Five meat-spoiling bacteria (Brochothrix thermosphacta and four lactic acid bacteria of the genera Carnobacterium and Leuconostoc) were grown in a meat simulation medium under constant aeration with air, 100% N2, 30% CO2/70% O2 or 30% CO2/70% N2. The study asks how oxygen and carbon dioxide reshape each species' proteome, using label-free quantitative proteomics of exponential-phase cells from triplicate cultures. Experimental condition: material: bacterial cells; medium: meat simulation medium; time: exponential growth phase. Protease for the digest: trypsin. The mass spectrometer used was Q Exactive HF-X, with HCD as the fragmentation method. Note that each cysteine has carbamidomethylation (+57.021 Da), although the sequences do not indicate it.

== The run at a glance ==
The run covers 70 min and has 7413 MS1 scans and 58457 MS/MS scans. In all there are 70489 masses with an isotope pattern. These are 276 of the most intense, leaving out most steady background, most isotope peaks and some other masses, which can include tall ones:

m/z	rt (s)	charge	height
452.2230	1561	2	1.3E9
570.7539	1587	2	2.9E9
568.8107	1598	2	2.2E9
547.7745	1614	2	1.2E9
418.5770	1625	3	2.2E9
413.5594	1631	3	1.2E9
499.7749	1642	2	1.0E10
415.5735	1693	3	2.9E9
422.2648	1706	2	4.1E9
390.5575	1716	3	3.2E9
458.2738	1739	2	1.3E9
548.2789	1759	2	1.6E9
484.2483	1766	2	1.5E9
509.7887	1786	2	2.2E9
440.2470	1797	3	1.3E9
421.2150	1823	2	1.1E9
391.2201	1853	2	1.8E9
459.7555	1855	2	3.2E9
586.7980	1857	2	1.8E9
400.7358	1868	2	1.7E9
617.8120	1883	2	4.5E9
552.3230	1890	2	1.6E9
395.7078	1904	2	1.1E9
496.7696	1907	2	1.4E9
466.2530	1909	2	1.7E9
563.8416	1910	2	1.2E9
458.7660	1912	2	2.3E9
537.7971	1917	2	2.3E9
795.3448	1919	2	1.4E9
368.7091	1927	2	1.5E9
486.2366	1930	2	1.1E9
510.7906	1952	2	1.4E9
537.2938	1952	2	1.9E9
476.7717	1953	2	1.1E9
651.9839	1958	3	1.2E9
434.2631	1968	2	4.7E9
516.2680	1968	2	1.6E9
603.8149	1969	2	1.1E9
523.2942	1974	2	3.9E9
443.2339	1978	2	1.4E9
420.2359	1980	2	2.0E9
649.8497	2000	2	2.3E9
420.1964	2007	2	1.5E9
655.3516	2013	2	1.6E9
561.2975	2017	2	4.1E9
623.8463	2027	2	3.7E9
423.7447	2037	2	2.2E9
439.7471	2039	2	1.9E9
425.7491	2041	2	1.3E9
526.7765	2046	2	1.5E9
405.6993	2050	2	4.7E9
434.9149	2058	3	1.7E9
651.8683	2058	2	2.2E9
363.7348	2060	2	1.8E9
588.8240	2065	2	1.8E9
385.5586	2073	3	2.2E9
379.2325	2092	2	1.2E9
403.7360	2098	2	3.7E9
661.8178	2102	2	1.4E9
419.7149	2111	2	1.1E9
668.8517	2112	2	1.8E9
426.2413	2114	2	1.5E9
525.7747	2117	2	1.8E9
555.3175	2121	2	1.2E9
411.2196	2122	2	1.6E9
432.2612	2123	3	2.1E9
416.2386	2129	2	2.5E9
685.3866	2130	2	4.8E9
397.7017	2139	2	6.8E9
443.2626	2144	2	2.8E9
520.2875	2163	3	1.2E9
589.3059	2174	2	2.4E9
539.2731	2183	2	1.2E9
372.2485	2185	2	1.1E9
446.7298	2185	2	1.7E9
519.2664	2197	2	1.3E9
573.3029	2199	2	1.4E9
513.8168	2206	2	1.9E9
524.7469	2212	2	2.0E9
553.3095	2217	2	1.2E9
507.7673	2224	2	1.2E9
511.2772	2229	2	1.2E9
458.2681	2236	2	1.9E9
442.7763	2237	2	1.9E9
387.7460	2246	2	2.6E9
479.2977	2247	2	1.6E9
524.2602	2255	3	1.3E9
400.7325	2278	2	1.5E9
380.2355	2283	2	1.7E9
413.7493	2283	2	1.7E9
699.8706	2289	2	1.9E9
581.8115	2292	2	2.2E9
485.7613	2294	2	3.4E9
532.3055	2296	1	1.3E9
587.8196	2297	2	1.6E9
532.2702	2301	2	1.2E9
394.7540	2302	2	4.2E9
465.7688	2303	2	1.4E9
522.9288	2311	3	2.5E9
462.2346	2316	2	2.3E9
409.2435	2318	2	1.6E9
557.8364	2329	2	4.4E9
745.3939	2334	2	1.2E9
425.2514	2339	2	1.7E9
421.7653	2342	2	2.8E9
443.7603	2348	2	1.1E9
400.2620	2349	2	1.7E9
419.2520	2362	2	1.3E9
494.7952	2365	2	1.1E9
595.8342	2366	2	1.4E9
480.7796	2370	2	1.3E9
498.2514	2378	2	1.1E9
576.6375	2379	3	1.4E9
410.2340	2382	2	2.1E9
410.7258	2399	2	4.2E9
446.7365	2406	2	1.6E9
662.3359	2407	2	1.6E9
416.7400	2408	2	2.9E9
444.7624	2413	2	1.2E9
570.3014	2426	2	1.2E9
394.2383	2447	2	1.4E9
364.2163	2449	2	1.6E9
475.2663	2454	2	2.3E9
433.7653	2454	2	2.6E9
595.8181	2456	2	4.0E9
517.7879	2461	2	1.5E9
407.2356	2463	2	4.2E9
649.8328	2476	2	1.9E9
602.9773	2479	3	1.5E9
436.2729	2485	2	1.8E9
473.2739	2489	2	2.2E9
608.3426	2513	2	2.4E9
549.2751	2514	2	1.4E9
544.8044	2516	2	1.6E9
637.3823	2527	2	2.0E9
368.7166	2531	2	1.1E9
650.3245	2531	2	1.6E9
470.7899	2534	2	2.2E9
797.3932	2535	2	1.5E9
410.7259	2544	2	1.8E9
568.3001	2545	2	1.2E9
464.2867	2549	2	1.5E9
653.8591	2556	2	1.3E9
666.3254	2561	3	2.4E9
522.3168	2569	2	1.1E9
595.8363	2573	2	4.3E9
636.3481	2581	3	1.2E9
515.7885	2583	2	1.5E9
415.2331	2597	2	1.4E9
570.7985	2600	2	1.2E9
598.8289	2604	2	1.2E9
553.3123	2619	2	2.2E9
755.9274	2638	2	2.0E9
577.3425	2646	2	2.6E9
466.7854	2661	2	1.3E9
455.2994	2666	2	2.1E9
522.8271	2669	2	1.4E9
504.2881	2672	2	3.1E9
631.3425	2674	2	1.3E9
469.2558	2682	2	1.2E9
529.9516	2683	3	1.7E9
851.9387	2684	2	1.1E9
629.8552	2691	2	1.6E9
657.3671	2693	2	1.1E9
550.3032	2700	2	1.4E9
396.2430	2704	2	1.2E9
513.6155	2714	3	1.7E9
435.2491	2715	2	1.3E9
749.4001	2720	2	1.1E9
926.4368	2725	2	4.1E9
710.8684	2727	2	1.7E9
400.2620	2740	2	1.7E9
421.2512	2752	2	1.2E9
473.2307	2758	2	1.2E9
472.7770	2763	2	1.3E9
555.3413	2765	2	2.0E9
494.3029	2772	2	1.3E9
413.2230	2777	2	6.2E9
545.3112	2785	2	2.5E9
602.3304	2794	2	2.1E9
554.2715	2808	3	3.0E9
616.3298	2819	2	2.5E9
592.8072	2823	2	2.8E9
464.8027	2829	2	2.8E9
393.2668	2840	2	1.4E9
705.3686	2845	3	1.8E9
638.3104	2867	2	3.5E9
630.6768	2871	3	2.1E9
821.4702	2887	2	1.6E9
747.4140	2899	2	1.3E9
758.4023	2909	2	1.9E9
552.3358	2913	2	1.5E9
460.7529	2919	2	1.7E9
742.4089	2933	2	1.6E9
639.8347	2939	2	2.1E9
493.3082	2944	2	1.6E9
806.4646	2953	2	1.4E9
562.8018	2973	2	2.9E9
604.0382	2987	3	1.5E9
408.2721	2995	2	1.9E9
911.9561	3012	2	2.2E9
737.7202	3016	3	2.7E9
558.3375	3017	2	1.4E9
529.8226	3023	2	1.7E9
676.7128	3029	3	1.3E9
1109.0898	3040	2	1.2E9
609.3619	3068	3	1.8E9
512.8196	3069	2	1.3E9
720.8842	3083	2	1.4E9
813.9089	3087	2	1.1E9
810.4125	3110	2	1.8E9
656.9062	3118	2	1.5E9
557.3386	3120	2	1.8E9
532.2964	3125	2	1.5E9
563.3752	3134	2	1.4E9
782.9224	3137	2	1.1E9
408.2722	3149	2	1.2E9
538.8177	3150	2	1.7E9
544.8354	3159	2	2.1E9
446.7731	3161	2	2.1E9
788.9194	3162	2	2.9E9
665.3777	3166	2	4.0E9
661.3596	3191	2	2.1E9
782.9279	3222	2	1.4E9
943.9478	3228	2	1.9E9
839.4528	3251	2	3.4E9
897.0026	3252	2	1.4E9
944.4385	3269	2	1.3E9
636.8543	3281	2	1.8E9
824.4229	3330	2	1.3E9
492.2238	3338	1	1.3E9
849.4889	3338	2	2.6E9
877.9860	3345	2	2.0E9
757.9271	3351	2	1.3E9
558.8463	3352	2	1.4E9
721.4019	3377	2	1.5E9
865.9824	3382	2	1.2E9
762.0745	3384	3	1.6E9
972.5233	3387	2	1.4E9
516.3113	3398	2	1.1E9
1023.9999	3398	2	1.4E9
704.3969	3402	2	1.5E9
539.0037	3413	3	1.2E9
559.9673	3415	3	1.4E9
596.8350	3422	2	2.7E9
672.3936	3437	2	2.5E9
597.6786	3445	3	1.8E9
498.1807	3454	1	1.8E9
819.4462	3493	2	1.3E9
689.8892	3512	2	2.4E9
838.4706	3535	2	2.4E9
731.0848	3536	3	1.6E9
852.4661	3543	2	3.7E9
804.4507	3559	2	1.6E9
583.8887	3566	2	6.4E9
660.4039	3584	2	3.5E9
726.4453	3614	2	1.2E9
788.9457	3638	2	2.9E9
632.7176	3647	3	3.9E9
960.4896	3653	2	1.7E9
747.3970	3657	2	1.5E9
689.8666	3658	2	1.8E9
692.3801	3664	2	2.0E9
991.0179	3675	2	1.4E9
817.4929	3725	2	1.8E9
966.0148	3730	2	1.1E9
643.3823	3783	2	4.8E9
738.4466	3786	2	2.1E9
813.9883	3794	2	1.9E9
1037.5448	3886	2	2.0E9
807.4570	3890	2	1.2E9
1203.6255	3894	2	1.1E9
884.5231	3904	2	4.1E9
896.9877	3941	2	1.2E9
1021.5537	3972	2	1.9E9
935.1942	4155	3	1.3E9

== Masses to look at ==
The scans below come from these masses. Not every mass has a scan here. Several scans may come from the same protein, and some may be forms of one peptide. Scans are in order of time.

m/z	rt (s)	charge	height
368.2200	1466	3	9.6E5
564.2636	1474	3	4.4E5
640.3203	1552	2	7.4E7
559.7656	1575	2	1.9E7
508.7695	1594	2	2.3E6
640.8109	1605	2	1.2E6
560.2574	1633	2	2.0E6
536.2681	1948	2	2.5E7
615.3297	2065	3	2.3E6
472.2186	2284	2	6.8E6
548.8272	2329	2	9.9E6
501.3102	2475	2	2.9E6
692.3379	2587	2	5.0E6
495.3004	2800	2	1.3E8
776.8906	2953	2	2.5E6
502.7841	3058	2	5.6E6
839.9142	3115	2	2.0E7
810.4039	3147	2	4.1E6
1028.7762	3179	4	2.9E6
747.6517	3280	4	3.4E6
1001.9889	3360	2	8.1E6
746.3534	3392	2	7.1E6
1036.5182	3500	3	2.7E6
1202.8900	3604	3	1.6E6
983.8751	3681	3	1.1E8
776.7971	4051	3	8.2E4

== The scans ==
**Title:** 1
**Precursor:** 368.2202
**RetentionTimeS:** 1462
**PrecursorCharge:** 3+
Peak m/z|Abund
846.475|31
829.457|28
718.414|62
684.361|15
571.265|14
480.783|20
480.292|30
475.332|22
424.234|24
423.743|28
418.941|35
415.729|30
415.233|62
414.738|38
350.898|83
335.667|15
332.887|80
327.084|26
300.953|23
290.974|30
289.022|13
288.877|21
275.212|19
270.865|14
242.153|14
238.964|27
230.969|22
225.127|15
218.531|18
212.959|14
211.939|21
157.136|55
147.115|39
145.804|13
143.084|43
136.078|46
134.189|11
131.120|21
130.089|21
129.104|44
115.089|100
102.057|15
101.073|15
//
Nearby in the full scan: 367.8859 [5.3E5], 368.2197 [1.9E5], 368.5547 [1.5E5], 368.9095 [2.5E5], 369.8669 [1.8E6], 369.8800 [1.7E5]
Fragment matches:
  101.073 immonium Q
  102.057 immonium E
  115.089 a2
  129.104 y1-H2O
  130.089 y1-NH3
  143.084 b2
  147.115 y1
  275.212 y2
  414.738 y7-H2O++
  415.233 y7-NH3++
  423.743 y7++
  475.332 y4
  480.292 y8++
  718.414 y6
  829.457 y7-NH3
  846.475 y7
Candidates:
- AAIQNESIKK picked at isotope +1	99%

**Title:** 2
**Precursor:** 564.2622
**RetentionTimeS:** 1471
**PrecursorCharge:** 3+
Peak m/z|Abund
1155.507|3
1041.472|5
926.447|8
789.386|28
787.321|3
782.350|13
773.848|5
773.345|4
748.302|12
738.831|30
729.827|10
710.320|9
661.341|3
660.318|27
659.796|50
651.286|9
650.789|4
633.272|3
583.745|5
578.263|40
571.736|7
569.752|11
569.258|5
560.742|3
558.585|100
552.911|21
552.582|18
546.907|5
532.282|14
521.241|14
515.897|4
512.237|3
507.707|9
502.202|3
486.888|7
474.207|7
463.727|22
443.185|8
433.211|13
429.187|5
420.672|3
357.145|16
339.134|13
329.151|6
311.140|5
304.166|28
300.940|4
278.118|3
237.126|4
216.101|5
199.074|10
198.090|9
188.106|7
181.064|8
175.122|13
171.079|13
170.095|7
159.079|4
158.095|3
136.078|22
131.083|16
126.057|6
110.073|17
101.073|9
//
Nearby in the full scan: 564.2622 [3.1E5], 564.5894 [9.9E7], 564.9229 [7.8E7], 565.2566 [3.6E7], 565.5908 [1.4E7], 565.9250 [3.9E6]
Fragment matches:
  158.095 y1-NH3
  175.122 y1
  304.166 y2
  311.140 y5++
  433.211 y3
Candidates:
- TETSFSERMTSEER picked at isotope +1	25%

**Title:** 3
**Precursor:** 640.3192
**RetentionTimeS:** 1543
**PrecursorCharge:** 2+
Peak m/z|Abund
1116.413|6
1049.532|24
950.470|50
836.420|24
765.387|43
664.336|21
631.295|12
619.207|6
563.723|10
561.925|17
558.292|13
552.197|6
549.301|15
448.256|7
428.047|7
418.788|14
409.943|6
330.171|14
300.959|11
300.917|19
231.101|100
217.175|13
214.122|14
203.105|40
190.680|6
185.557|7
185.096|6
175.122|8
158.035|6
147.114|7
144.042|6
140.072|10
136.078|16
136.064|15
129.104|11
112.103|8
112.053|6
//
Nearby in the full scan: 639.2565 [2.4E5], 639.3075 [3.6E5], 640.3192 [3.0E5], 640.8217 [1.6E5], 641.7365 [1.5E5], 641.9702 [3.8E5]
Fragment matches:
  175.122 y1
  203.105 a2
  214.122 int(VN)
  231.101 b2
  330.171 b3
  448.256 y4
  549.301 y5
  664.336 y6
  765.387 y7
  836.420 y8
  950.470 y9
  1049.532 y10
Candidates:
- TEVNATDTTATR	99%

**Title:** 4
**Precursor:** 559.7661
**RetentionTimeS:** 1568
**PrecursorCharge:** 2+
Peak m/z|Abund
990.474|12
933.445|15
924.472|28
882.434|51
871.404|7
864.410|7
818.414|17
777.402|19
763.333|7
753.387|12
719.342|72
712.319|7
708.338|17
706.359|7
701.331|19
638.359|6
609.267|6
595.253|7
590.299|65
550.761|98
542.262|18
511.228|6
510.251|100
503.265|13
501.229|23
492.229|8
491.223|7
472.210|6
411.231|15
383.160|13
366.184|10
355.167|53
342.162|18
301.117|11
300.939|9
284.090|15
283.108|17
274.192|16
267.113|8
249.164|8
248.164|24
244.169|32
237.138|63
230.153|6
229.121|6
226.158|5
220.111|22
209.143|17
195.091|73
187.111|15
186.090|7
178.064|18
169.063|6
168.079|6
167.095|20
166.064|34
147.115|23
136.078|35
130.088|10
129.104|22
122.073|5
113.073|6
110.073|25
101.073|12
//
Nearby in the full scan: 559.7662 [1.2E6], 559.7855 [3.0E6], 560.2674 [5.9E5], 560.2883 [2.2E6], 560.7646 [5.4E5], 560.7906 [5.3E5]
Fragment matches:
  101.073 a1
  168.079 b2-H2O
  169.063 b2-NH3
  186.090 b2
  274.192 y2
  283.108 b3-H2O
  284.090 b3-NH3
  301.117 b3
  383.160 b4-NH3
  501.229 b9++
  503.265 y4
  511.228 b5-H2O
  550.761 precursor-H2O++
  590.299 y5
  701.331 y6-H2O
  719.342 y6
  818.414 y7
  933.445 y8
Candidates:
- QGDVESNDRV	99%
Probable second peptide in the scan: GHFAGNQYPK [z=2] - y1 147.115, b2 195.091, y2 244.169, b3 342.162, y6 706.359, y7 777.402, y8 924.472

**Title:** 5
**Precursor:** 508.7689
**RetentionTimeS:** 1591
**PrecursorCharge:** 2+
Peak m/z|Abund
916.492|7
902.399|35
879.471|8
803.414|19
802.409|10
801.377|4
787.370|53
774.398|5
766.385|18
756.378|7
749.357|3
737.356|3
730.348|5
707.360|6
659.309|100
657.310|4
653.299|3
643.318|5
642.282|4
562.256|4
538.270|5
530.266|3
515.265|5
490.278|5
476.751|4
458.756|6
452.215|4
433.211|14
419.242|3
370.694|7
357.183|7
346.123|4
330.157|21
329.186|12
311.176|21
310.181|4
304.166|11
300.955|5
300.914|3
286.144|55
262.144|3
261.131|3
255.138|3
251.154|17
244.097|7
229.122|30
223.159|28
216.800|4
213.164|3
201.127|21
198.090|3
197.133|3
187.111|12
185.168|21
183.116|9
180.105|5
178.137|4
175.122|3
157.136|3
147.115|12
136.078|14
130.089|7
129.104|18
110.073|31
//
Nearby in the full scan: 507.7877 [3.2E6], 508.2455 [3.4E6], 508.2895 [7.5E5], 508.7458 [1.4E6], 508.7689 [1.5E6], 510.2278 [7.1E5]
Fragment matches:
  110.073 immonium H
  129.104 y1-H2O
  130.089 y1-NH3
  136.078 immonium Y
  147.115 y1
  223.159 a2
  251.154 b2
  310.181 y2
  538.270 y4
  653.299 y5
  707.360 b6
  749.357 y6-NH3
  766.385 y6
  879.471 y7
Candidates:
- HIIDNNYK	99%

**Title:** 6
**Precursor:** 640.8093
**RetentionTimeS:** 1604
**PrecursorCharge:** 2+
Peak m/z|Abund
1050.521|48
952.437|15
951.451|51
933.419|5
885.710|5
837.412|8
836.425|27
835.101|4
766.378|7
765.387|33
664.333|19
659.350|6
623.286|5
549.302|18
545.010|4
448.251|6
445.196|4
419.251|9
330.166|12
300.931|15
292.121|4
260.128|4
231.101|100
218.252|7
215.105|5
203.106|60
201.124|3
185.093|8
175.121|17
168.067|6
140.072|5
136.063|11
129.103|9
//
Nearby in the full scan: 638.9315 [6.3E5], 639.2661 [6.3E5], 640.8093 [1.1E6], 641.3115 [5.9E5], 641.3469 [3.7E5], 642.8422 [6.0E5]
Relative to scan 3, the neutral mass is about 0.98 Da heavier. The peaks in common include that scan's b2, b3, y1, y4, y5, y6, y7 and y8. Shifted by that mass: scan 3's y9 to 951.451, y10 to 1050.521.
Fragment matches:
  175.121 y1
  203.106 a2
  215.105 int(VN[Deamidated])
  231.101 b2
  330.166 b3
  445.196 b4
  448.251 y4
  549.302 y5
  664.333 y6
  765.387 y7
  836.425 y8
  933.419 y9-H2O
  951.451 y9
  1050.521 y10
Candidates:
- TEVN[Deamidated]ATDTTATR	99%

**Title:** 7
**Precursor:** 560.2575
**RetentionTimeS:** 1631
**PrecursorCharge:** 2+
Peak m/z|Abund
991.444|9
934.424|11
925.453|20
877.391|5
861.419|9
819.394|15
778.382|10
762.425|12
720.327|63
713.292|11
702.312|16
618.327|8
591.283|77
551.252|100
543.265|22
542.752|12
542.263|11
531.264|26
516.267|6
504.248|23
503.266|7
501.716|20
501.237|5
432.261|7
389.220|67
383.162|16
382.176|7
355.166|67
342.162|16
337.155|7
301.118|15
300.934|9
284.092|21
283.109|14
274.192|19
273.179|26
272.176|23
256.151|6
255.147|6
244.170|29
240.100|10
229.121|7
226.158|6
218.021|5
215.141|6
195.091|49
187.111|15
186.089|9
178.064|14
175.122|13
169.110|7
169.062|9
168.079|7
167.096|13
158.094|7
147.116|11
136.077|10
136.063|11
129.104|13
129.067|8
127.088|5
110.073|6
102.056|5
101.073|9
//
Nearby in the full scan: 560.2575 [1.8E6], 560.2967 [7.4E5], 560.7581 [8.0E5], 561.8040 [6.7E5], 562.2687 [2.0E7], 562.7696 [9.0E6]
Relative to scan 4, the neutral mass is about 0.98 Da heavier. Recurring here: that scan's b2, b3 and y2. Moved by the same mass, divided by the ion's charge: scan 4's b9++ to 501.716, y4 to 504.248, y5 to 591.283, y6 to 720.327, y7 to 819.394.
Fragment matches:
  101.073 a1
  102.056 immonium E
  158.094 a2
  168.079 b2-H2O
  169.062 b2-NH3
  186.089 b2
  229.121 int(VE)
  274.192 y2
  283.109 b3-H2O
  284.092 b3-NH3
  301.118 b3
  382.176 b4-H2O
  383.162 b4-NH3
  389.220 y3
  501.716 b9++
  504.248 y4
  551.252 precursor-H2O++
  591.283 y5
  702.312 y6-H2O
  720.327 y6
  819.394 y7
  934.424 y8
  991.444 y9
Candidates:
- QGDVESN[Deamidated]DRV	99%

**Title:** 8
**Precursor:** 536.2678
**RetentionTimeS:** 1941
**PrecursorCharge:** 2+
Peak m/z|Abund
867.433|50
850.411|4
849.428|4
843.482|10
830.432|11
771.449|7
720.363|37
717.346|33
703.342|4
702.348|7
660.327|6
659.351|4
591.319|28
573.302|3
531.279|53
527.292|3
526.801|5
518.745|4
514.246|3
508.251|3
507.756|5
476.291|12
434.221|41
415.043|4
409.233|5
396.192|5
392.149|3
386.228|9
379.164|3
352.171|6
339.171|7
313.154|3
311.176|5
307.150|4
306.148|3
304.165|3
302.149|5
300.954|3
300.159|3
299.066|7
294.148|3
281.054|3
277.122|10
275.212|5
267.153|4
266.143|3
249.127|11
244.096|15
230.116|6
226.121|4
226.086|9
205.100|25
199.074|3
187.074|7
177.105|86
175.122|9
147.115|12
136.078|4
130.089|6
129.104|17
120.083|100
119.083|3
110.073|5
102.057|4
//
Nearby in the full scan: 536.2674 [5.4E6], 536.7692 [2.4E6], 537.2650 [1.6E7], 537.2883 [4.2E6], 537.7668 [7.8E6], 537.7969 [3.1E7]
Fragment matches:
  102.057 immonium E
  120.083 immonium F
  129.104 y1-H2O
  130.089 y1-NH3
  147.115 y1
  177.105 a2
  205.100 b2
  249.127 int(FE-CO)
  275.212 y2
  277.122 int(FE)
  352.171 b3
  392.149 int(FED)
  434.221 y7++
  476.291 y4
  507.756 y8++
  573.302 y5-H2O
  591.319 y5
  702.348 y6-H2O
  703.342 y6-NH3
  720.363 y6
  849.428 y7-H2O
  850.411 y7-NH3
  867.433 y7
Candidates:
- GFFEDSNKK	99%

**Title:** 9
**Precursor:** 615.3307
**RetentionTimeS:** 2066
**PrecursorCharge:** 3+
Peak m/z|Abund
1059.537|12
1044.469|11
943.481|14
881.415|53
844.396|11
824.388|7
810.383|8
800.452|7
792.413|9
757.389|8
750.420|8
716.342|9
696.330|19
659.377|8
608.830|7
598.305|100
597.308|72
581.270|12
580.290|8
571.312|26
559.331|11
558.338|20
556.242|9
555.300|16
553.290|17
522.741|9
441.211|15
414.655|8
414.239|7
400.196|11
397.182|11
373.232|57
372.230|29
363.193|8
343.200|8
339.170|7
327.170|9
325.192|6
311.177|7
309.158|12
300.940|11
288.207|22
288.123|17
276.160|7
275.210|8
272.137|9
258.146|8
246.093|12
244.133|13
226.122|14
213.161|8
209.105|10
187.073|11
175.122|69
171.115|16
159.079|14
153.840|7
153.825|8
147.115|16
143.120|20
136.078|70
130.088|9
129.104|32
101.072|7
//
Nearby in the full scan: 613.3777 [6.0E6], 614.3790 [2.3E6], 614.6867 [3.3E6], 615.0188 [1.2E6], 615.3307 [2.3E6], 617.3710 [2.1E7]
Fragment matches: none made
Candidates: no confident match

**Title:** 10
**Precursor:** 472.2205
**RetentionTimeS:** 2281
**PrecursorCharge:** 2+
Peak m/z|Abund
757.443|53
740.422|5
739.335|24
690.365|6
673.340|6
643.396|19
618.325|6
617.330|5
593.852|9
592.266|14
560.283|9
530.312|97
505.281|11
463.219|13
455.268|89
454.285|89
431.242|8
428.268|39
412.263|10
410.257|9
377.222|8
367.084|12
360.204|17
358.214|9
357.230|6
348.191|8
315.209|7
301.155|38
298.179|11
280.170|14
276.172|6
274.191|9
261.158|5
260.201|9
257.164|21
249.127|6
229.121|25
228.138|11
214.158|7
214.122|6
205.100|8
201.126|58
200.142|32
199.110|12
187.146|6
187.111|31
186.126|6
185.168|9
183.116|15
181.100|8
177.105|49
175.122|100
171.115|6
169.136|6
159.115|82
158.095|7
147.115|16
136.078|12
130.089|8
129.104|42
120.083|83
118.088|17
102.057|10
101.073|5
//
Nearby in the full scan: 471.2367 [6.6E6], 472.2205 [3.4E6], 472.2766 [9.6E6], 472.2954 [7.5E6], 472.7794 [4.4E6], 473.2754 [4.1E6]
Against scan 8, the neutral mass is about 128.09 Da lighter. The peaks in common include scan 8's b2 and y1. Moved by the same mass: that scan's y4 to 348.191 (y3 here), y5 to 463.219 (y4 here), y6 to 592.266 (y5 here), y7 to 739.335 (y6 here).
Fragment matches:
  102.057 immonium E
  120.083 immonium F
  129.104 y1-H2O
  130.089 y1-NH3
  147.115 y1
  177.105 a2
  205.100 b2
  261.158 y2
  348.191 y3
  463.219 y4
  592.266 y5
  739.335 y6
Candidates:
- GFFEDSNK	99%
Probable second peptide in the scan: SVNIGIANR [z=2] - y1 175.122, b2 187.111, b3 301.155, y3 360.204, y5 530.312, y6 643.396, y7 757.443

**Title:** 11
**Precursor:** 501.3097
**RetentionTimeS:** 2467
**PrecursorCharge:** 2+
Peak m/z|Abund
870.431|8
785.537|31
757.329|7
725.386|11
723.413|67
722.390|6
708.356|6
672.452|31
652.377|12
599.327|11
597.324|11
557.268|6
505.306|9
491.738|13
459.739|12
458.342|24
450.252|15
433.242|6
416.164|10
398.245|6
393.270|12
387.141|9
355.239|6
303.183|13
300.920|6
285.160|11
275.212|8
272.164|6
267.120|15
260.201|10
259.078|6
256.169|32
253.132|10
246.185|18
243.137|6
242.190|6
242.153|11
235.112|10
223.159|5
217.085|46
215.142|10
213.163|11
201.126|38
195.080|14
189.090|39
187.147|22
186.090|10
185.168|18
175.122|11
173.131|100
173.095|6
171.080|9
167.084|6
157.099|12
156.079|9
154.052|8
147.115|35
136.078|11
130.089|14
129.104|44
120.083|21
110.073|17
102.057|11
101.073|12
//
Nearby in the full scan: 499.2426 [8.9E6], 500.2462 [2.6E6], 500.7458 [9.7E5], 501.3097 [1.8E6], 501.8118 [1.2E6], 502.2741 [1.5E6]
Fragment matches:
  102.057 immonium E
  129.104 y1-H2O
  130.089 y1-NH3
  147.115 y1
  189.090 a2
  217.085 b2
  275.212 y2
  285.160 int(LGN)
  393.270 y7++
  398.245 int(LGNL)
  672.452 y6
  785.537 y7
Candidates:
- SELGNLLKK	98%

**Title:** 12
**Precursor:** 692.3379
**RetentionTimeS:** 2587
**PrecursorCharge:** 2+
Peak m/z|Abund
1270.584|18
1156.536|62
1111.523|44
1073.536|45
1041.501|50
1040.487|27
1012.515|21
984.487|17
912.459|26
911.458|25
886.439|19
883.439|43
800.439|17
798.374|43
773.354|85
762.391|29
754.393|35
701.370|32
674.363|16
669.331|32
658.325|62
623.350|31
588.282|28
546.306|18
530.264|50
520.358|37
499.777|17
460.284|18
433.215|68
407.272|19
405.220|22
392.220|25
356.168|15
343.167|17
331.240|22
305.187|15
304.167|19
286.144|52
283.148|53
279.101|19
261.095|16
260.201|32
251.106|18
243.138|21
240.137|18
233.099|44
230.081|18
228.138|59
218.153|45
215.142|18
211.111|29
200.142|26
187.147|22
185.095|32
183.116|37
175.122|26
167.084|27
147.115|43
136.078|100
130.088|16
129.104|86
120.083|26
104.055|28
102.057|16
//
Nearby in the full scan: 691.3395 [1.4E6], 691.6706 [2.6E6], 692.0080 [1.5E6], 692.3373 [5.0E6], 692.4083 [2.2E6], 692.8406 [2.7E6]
Fragment matches:
  102.057 immonium E
  104.055 immonium M
  129.104 y1-H2O
  130.088 y1-NH3
  136.078 immonium Y
  147.115 y1
  200.142 a2
  211.111 b2-NH3
  218.153 y2
  228.138 b2
  331.240 y3
  343.167 b3
  433.215 y7-H2O++
  460.284 y4
  623.350 y5
  754.393 y6
  883.439 y7
  984.487 y8
  1041.501 y9
  1156.536 y10
  1270.584 y11
Candidates:
- LNDGTEMYEIAK	99%
Probable second peptide in the scan: EMLEKPNSMTLENYSSAK [z=3] - b2 261.095, y3 305.187, y4 392.220, y6 669.331, y7 798.374, y8 911.458, y9 1012.515

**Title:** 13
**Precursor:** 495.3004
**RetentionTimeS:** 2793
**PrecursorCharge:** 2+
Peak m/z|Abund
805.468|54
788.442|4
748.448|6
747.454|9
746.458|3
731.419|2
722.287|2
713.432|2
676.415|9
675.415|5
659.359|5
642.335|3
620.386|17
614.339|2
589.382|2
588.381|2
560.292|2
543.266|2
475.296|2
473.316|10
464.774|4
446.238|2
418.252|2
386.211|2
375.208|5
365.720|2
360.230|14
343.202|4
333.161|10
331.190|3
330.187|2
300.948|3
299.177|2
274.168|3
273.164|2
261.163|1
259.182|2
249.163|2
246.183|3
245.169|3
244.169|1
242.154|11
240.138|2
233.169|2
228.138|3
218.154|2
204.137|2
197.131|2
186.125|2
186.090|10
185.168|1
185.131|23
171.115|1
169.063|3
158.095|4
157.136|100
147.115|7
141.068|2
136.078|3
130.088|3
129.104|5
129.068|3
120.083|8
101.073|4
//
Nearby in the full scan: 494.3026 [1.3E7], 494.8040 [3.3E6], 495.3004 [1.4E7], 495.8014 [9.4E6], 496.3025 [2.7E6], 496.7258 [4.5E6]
Fragment matches:
  101.073 immonium Q
  120.083 immonium F
  129.104 y1-H2O
  130.088 y1-NH3
  147.115 y1
  157.136 a2
  158.095 int(GQ-CO)
  171.115 int(IG)
  185.131 b2
  186.090 int(GQ)
  228.138 int(IN)
  233.169 int(FI-CO)
  242.154 b3
  246.183 y2
  261.163 int(FI)
  299.177 int(IGQ)
  333.161 int(GQF)
  343.202 y3-NH3
  360.230 y3
  375.208 int(FIN)
  473.316 y4
  620.386 y5
  731.419 y6-NH3
  748.448 y6
  788.442 y7-NH3
  805.468 y7
Candidates:
- AIGQFINVK	99%

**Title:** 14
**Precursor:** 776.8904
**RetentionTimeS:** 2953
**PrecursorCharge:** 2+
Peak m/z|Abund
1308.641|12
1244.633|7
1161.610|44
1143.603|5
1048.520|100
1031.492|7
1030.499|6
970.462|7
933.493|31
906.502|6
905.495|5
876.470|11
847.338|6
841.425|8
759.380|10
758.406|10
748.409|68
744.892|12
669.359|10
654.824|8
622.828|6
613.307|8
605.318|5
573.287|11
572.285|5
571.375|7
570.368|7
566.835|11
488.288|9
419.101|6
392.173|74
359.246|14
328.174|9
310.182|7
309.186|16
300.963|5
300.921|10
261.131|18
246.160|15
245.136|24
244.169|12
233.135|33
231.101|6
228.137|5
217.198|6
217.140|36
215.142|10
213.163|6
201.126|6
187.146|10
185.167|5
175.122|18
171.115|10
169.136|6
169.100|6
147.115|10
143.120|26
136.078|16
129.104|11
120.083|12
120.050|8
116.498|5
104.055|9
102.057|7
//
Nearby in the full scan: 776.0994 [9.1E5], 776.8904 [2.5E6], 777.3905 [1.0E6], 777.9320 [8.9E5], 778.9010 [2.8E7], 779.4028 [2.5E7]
Fragment matches:
  102.057 immonium E
  104.055 immonium M
  136.078 immonium Y
  175.122 y1
  217.140 a2
  233.135 int(LM[Oxidation]-CO)
  245.136 b2
  246.160 y2
  261.131 int(LM[Oxidation])
  328.174 b3-CH4SO
  359.246 y3
  392.173 b3
  488.288 y4
  613.307 b6-CH4SO
  622.828 y11-CH4SO++
  654.824 y11++
  744.892 precursor-CH4SO++
  748.409 y6
  876.470 y7
  933.493 y8
  1031.492 y9-NH3
  1048.520 y9
  1143.603 y10-H2O
  1161.610 y10
  1308.641 y11
Candidates:
- MLM[Oxidation]IN[Deamidated]GQPYEIAR	98%

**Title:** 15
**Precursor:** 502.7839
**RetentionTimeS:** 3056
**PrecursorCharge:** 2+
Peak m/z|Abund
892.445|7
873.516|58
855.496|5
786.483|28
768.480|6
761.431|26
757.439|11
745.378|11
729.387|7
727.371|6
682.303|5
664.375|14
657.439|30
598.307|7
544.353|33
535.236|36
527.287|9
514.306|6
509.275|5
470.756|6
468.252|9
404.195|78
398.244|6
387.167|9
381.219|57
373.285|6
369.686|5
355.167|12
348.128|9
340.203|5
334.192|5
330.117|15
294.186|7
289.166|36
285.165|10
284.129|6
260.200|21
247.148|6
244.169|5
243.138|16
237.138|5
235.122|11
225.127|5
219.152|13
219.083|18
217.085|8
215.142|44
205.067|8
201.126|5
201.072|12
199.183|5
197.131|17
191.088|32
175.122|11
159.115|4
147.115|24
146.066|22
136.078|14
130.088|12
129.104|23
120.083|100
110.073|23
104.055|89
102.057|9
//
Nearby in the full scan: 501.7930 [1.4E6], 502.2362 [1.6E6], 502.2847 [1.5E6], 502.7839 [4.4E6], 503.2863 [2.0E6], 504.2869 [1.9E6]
Fragment matches:
  102.057 immonium E
  104.055 immonium M
  129.104 y1-H2O
  130.088 y1-NH3
  147.115 y1
  191.088 a2
  201.072 b2-H2O
  219.083 b2
  244.169 y4++
  260.200 y2
  330.117 b3-H2O
  348.128 b3
  373.285 y3
  398.244 int(LGNL)
  544.353 y5
  657.439 y6
  768.480 y7-H2O
  786.483 y7
  873.516 y8
Candidates:
- MSELGNLLK	99%

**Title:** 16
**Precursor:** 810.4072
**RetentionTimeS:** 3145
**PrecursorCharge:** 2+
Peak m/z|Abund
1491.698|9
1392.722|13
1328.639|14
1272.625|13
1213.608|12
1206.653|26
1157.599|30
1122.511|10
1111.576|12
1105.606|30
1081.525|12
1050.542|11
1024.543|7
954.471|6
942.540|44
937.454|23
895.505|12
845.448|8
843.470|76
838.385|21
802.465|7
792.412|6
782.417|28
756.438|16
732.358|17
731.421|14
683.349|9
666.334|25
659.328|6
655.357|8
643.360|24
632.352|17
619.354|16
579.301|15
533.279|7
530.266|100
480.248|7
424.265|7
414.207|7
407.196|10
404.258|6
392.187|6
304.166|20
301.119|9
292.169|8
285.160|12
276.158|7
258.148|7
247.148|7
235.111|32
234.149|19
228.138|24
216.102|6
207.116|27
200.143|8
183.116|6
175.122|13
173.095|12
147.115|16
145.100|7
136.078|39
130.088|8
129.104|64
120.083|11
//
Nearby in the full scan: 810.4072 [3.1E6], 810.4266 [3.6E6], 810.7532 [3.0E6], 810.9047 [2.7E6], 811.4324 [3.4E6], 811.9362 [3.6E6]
Fragment matches:
  120.083 immonium F
  129.104 y1-H2O
  130.088 y1-NH3
  136.078 immonium Y
  147.115 y1
  258.148 y2-H2O
  276.158 y2
  292.169 b2
  392.187 int(DYI)
  407.196 b3
  480.248 y4
  655.357 a5
  666.334 y5
  683.349 b5
  782.417 b6
  838.385 y7
  937.454 y8
  954.471 b8
  1050.542 y9
  1213.608 y10
  1328.639 y11
  1491.698 y12
Candidates:
- KYDYIVGDWGFEK	99%
Probable second peptide in the scan: LNGETYVSLIPEER [z=2] - y1 175.122, b2 228.138, b3 285.160, y2 304.166, b4 414.207, y4 530.266, y6 756.438, y7 843.470, y8 942.540, y9 1105.606, y10 1206.653, y12 1392.722

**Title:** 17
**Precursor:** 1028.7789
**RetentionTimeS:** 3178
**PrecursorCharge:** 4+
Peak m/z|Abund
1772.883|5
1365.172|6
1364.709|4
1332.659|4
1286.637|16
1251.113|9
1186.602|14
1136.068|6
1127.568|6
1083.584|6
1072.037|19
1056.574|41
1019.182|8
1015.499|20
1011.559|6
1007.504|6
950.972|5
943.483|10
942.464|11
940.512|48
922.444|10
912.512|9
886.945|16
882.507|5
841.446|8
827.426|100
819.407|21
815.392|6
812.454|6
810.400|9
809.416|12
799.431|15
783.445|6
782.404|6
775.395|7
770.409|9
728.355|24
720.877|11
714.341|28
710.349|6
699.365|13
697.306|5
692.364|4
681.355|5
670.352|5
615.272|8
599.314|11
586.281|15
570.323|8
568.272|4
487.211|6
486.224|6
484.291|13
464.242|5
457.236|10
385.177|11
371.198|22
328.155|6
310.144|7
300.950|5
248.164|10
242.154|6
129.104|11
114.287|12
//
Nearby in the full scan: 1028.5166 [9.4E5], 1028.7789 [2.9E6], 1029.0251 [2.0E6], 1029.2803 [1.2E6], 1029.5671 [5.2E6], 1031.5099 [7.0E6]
Fragment matches:
  129.104 y1-H2O
  248.164 y2
  310.144 int(PTE-H2O)
  328.155 int(PTE)
  371.198 int(QLE)
  385.177 int(PTEG)
  457.236 int(VEEV)
  464.242 y4
  692.364 b13++
  720.877 b14++
  770.409 b15++
  775.395 b7
  886.945 y16++
  942.464 y17-NH3++
  943.483 b9
  950.972 y17++
  1007.504 y9
  1015.499 y18++
  1019.182 y28+++
  1056.574 b10
  1072.037 y19++
  1136.068 y20++
  1186.602 y21++
  1251.113 y22++
  1286.637 y23++
  1332.659 y12
  1772.883 y16
Candidates:
- KLPMSM[Oxidation]APALPTEGVAETQLEQPTEITSHSVEEVTDTK picked at isotope +1	55%
- KLPM[Oxidation]SMAPALPTEGVAETQLEQPTEITSHSVEEVTDTK picked at isotope +1	35%
The site of the modification is ambiguous.

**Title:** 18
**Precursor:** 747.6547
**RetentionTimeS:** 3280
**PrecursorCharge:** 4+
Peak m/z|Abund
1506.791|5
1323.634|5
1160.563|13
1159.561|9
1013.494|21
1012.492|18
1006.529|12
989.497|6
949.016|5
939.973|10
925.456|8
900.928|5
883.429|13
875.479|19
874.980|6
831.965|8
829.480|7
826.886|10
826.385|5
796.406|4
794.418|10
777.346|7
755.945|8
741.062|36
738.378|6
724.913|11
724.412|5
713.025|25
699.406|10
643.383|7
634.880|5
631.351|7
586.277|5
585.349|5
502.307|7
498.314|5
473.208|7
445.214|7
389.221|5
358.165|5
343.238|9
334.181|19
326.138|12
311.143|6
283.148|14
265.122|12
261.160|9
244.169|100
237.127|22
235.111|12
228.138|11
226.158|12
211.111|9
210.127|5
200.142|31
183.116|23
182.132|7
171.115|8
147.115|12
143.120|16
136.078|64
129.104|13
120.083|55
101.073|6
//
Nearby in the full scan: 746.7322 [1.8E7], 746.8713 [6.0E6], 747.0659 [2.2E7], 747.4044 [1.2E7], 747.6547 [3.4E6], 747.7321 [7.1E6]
Fragment matches:
  101.073 immonium Q
  120.083 immonium F
  129.104 y1-H2O
  136.078 immonium Y
  147.115 y1
  211.111 b2-H2O
  358.165 b3
  498.314 y9++
  585.349 y11++
  586.277 b5
  634.880 y12++
  699.406 y13++
  755.945 y14++
  796.406 b7
  829.480 y15++
  925.456 b8
Candidates:
- LDELDPIEQNYFLEVSSPGAERPLKK	90%
Probable second peptide in the scan: GIYFSMYELQNK [z=2] - b2 171.115, y2 261.160, b3 334.181, y3 389.221, y4 502.307, y5 631.351, y6 794.418, y8 1012.492, y9 1159.561

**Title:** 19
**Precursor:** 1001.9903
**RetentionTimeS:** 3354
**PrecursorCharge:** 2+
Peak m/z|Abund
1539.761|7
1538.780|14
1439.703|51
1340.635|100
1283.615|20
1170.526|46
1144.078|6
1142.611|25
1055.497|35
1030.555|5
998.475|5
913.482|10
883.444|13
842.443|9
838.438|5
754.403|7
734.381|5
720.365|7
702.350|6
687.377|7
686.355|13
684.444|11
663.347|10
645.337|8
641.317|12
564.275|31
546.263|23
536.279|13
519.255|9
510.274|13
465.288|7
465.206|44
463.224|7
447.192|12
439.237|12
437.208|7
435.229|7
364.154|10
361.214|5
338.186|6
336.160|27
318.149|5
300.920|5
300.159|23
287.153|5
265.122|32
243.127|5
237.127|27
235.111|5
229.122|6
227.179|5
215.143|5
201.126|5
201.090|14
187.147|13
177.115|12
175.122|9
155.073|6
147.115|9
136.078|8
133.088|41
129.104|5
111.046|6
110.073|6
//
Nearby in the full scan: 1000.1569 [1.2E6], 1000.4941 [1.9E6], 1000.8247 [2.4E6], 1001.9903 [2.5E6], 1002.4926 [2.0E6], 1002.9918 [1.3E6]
Fragment matches:
  136.078 immonium Y
  175.122 y1
  201.090 int(AE)
  201.126 int(EV-CO)
  229.122 int(EV)
  235.111 int(YA)
  237.127 a2
  265.122 b2
  300.159 int(AEV)
  318.149 b3-H2O
  336.160 b3
  338.186 y2
  364.154 int(YAE)
  437.208 a4
  439.237 y3
  447.192 b4-H2O
  463.224 int(YAEV)
  465.206 b4
  510.274 y4
  536.279 a5
  546.263 b5-H2O
  564.275 b5
  641.317 y5
  645.337 b6-H2O
  663.347 b6
  702.350 b7-H2O
  720.365 b7
  754.403 y6
  883.444 y7
  998.475 y8
  1055.497 y9
  1170.526 y10
  1283.615 y11
  1340.635 y12
  1439.703 y13
  1538.780 y14
Candidates:
- TYAEVVGLDGDEIMATYR	99%

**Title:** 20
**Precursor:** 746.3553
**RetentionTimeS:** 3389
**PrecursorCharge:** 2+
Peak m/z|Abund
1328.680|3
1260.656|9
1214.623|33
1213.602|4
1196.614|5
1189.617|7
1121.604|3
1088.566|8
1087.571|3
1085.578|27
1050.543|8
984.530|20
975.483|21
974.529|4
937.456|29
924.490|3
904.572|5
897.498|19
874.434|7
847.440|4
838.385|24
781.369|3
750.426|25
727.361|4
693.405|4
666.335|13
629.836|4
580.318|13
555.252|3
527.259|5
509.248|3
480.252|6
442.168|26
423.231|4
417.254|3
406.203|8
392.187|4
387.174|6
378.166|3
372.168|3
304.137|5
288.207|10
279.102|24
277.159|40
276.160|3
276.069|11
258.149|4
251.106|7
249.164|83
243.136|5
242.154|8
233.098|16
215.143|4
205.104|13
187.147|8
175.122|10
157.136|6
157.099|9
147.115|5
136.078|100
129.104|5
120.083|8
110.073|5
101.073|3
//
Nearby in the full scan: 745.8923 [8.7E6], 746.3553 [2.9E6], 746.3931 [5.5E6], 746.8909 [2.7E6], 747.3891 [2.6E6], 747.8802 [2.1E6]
Relative to scan 16, the neutral mass is about 128.10 Da lighter. Shared peaks include scan 16's y1, y2, y4, y5, y7, y8, y9 and y10. Moved by the same mass: that scan's b5 to 555.252 (b4 here).
Fragment matches:
  120.083 immonium F
  129.104 y1-H2O
  136.078 immonium Y
  147.115 y1
  251.106 a2
  258.149 y2-H2O
  276.160 y2
  279.102 b2
  392.187 int(DYI)
  406.203 y3-NH3
  423.231 y3
  442.168 b3
  480.252 y4
  527.259 a4
  555.252 b4
  666.335 y5
  781.369 y6
  838.385 y7
  937.456 y8
  1050.543 y9
  1213.602 y10
Candidates:
- YDYIVGDWGFEK	99%
Probable second peptide in the scan: TMATITFQNYFR [z=2] - y1 175.122, b2 233.098, b3 304.137, y5 727.361, y6 874.434, y7 975.483, y8 1088.566, y9 1189.617, y10 1260.656

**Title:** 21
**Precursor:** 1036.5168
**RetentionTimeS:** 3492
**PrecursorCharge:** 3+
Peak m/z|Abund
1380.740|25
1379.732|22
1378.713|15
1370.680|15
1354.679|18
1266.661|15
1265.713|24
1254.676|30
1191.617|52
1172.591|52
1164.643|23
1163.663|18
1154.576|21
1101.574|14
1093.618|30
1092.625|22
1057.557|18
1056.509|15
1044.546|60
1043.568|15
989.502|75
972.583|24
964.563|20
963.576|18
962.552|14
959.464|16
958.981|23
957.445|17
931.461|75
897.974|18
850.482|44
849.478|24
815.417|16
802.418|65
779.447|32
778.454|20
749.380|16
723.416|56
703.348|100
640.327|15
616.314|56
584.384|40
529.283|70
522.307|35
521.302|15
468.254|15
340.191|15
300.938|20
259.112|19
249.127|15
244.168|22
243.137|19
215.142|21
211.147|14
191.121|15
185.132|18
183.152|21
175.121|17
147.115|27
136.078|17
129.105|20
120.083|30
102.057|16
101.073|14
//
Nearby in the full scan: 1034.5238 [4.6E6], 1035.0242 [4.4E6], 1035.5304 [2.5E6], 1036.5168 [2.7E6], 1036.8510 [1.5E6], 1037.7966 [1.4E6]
Fragment matches:
  101.073 immonium Q
  102.057 a1
  120.083 immonium F
  136.078 immonium Y
  175.121 y1
  183.152 int(PI-CO)
  211.147 int(PI)
  215.142 a2
  243.137 b2
  340.191 int(PIE)
  468.254 int(PIEQ)
  529.283 y5
  616.314 y6
  703.348 y7
  802.418 y8
  931.461 y9
  958.981 b16++
  1044.546 y10
  1057.557 b9
  1154.576 b10-H2O
  1172.591 b10
  1191.617 y11
  1354.679 y12
Candidates:
- EISEKLDELDPIEQNYFLEVSSPGAER	99%

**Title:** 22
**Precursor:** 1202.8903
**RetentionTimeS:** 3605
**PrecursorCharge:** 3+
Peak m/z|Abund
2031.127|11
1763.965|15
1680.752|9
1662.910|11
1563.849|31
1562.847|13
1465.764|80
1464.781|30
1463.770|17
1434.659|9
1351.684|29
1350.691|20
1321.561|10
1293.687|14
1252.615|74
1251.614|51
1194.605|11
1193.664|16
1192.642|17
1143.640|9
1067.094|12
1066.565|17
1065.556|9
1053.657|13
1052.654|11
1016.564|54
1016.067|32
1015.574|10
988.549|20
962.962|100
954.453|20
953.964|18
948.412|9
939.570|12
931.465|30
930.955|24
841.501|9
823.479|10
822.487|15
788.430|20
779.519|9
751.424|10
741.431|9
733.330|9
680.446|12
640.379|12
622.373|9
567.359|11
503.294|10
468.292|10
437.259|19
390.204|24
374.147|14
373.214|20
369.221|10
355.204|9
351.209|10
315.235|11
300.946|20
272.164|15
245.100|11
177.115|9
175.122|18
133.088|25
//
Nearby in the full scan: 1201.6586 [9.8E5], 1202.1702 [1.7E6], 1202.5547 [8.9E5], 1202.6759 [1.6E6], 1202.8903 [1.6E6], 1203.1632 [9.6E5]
Fragment matches: none made
Candidates: not identified

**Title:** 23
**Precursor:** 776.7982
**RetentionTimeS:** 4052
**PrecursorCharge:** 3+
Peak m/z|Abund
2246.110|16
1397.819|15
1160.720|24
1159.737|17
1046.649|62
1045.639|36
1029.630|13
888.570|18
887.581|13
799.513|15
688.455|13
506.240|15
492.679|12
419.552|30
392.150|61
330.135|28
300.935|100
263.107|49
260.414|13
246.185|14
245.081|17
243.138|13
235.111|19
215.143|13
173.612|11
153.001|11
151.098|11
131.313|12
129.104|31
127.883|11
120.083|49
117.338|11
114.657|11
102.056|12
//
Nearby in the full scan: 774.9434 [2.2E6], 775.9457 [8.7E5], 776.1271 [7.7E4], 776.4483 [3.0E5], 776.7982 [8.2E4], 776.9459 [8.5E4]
Fragment matches: none made
Candidates: none found

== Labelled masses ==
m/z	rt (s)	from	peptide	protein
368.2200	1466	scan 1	AAIQNESIKK picked at isotope +1	yqeY
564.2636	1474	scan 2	TETSFSERMTSEER picked at isotope +1 (only a guess)	hprK, if the peptide is right
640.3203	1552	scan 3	TEVNATDTTATR	Cell shape determination factor (A0A2X0QLB5)
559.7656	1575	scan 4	QGDVESNDRV	DUF1027 domain-containing protein (A0A1D2LL36)
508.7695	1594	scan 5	HIIDNNYK	Uncharacterized protein (A0A1D2K9J9)
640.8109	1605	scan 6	TEVN[Deamidated]ATDTTATR	Cell shape determination factor (A0A2X0QLB5)
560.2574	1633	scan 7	QGDVESN[Deamidated]DRV	DUF1027 domain-containing protein (A0A1D2LL36)
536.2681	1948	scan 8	GFFEDSNKK	DUF1027 domain-containing protein (A0A1D2LL36)
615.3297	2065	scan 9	no label	-
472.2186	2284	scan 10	GFFEDSNK	DUF1027 domain-containing protein (A0A1D2LL36)
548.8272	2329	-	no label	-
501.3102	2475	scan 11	SELGNLLKK	Cell shape determination factor (A0A2X0QLB5)
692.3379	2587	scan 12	LNDGTEMYEIAK	Uncharacterized protein (A0A1D2K9J9)
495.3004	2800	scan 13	AIGQFINVK	rimP
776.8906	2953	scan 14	MLM[Oxidation]IN[Deamidated]GQPYEIAR	DUF1027 domain-containing protein (A0A1D2LL36)
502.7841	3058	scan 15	MSELGNLLK	Cell shape determination factor (A0A2X0QLB5)
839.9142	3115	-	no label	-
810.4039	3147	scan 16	KYDYIVGDWGFEK	DUF1027 domain-containing protein (A0A1D2LL36)
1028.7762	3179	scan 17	KLPMSM[Oxidation]APALPTEGVAETQLEQPTEITSHSVEEVTDTK picked at isotope +1 (site uncertain)	DUF1027 domain-containing protein (A0A1D2LL36)
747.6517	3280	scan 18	LDELDPIEQNYFLEVSSPGAERPLKK	rimP
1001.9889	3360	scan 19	TYAEVVGLDGDEIMATYR	Cell shape determination factor (A0A2X0QLB5)
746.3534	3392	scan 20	YDYIVGDWGFEK	DUF1027 domain-containing protein (A0A1D2LL36)
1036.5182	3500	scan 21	EISEKLDELDPIEQNYFLEVSSPGAER	rimP
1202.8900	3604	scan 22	no label	-
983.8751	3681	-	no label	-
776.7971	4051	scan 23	no label	-

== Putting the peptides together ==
- Scans 3, 6, 11, 15 and 19: 4 peptides of Cell shape determination factor (BTBSAS_30149, A0A2X0QLB5). These scans cover residues 1-10, 56-73 and 81-92 of its 290 residues.
- Scans 4, 7, 8, 10, 14, 16, 17 and 20: 7 peptides of DUF1027 domain-containing protein (BTBSAS_10106, A0A1D2LL36). These scans cover residues 1-13, 34-46, 51-59 and 88-135 of its 135 residues.
- Scans 5 and 12: 2 peptides of Uncharacterized protein (CNY62_02590, A0A1D2K9J9). These scans cover residues 41-60 of its 70 residues.
- Scans 13, 18 and 21: 3 peptides of Ribosome maturation factor RimP (rimP, A0A1D2L8M6). These scans cover residues 58-88 and 95-103 of its 151 residues.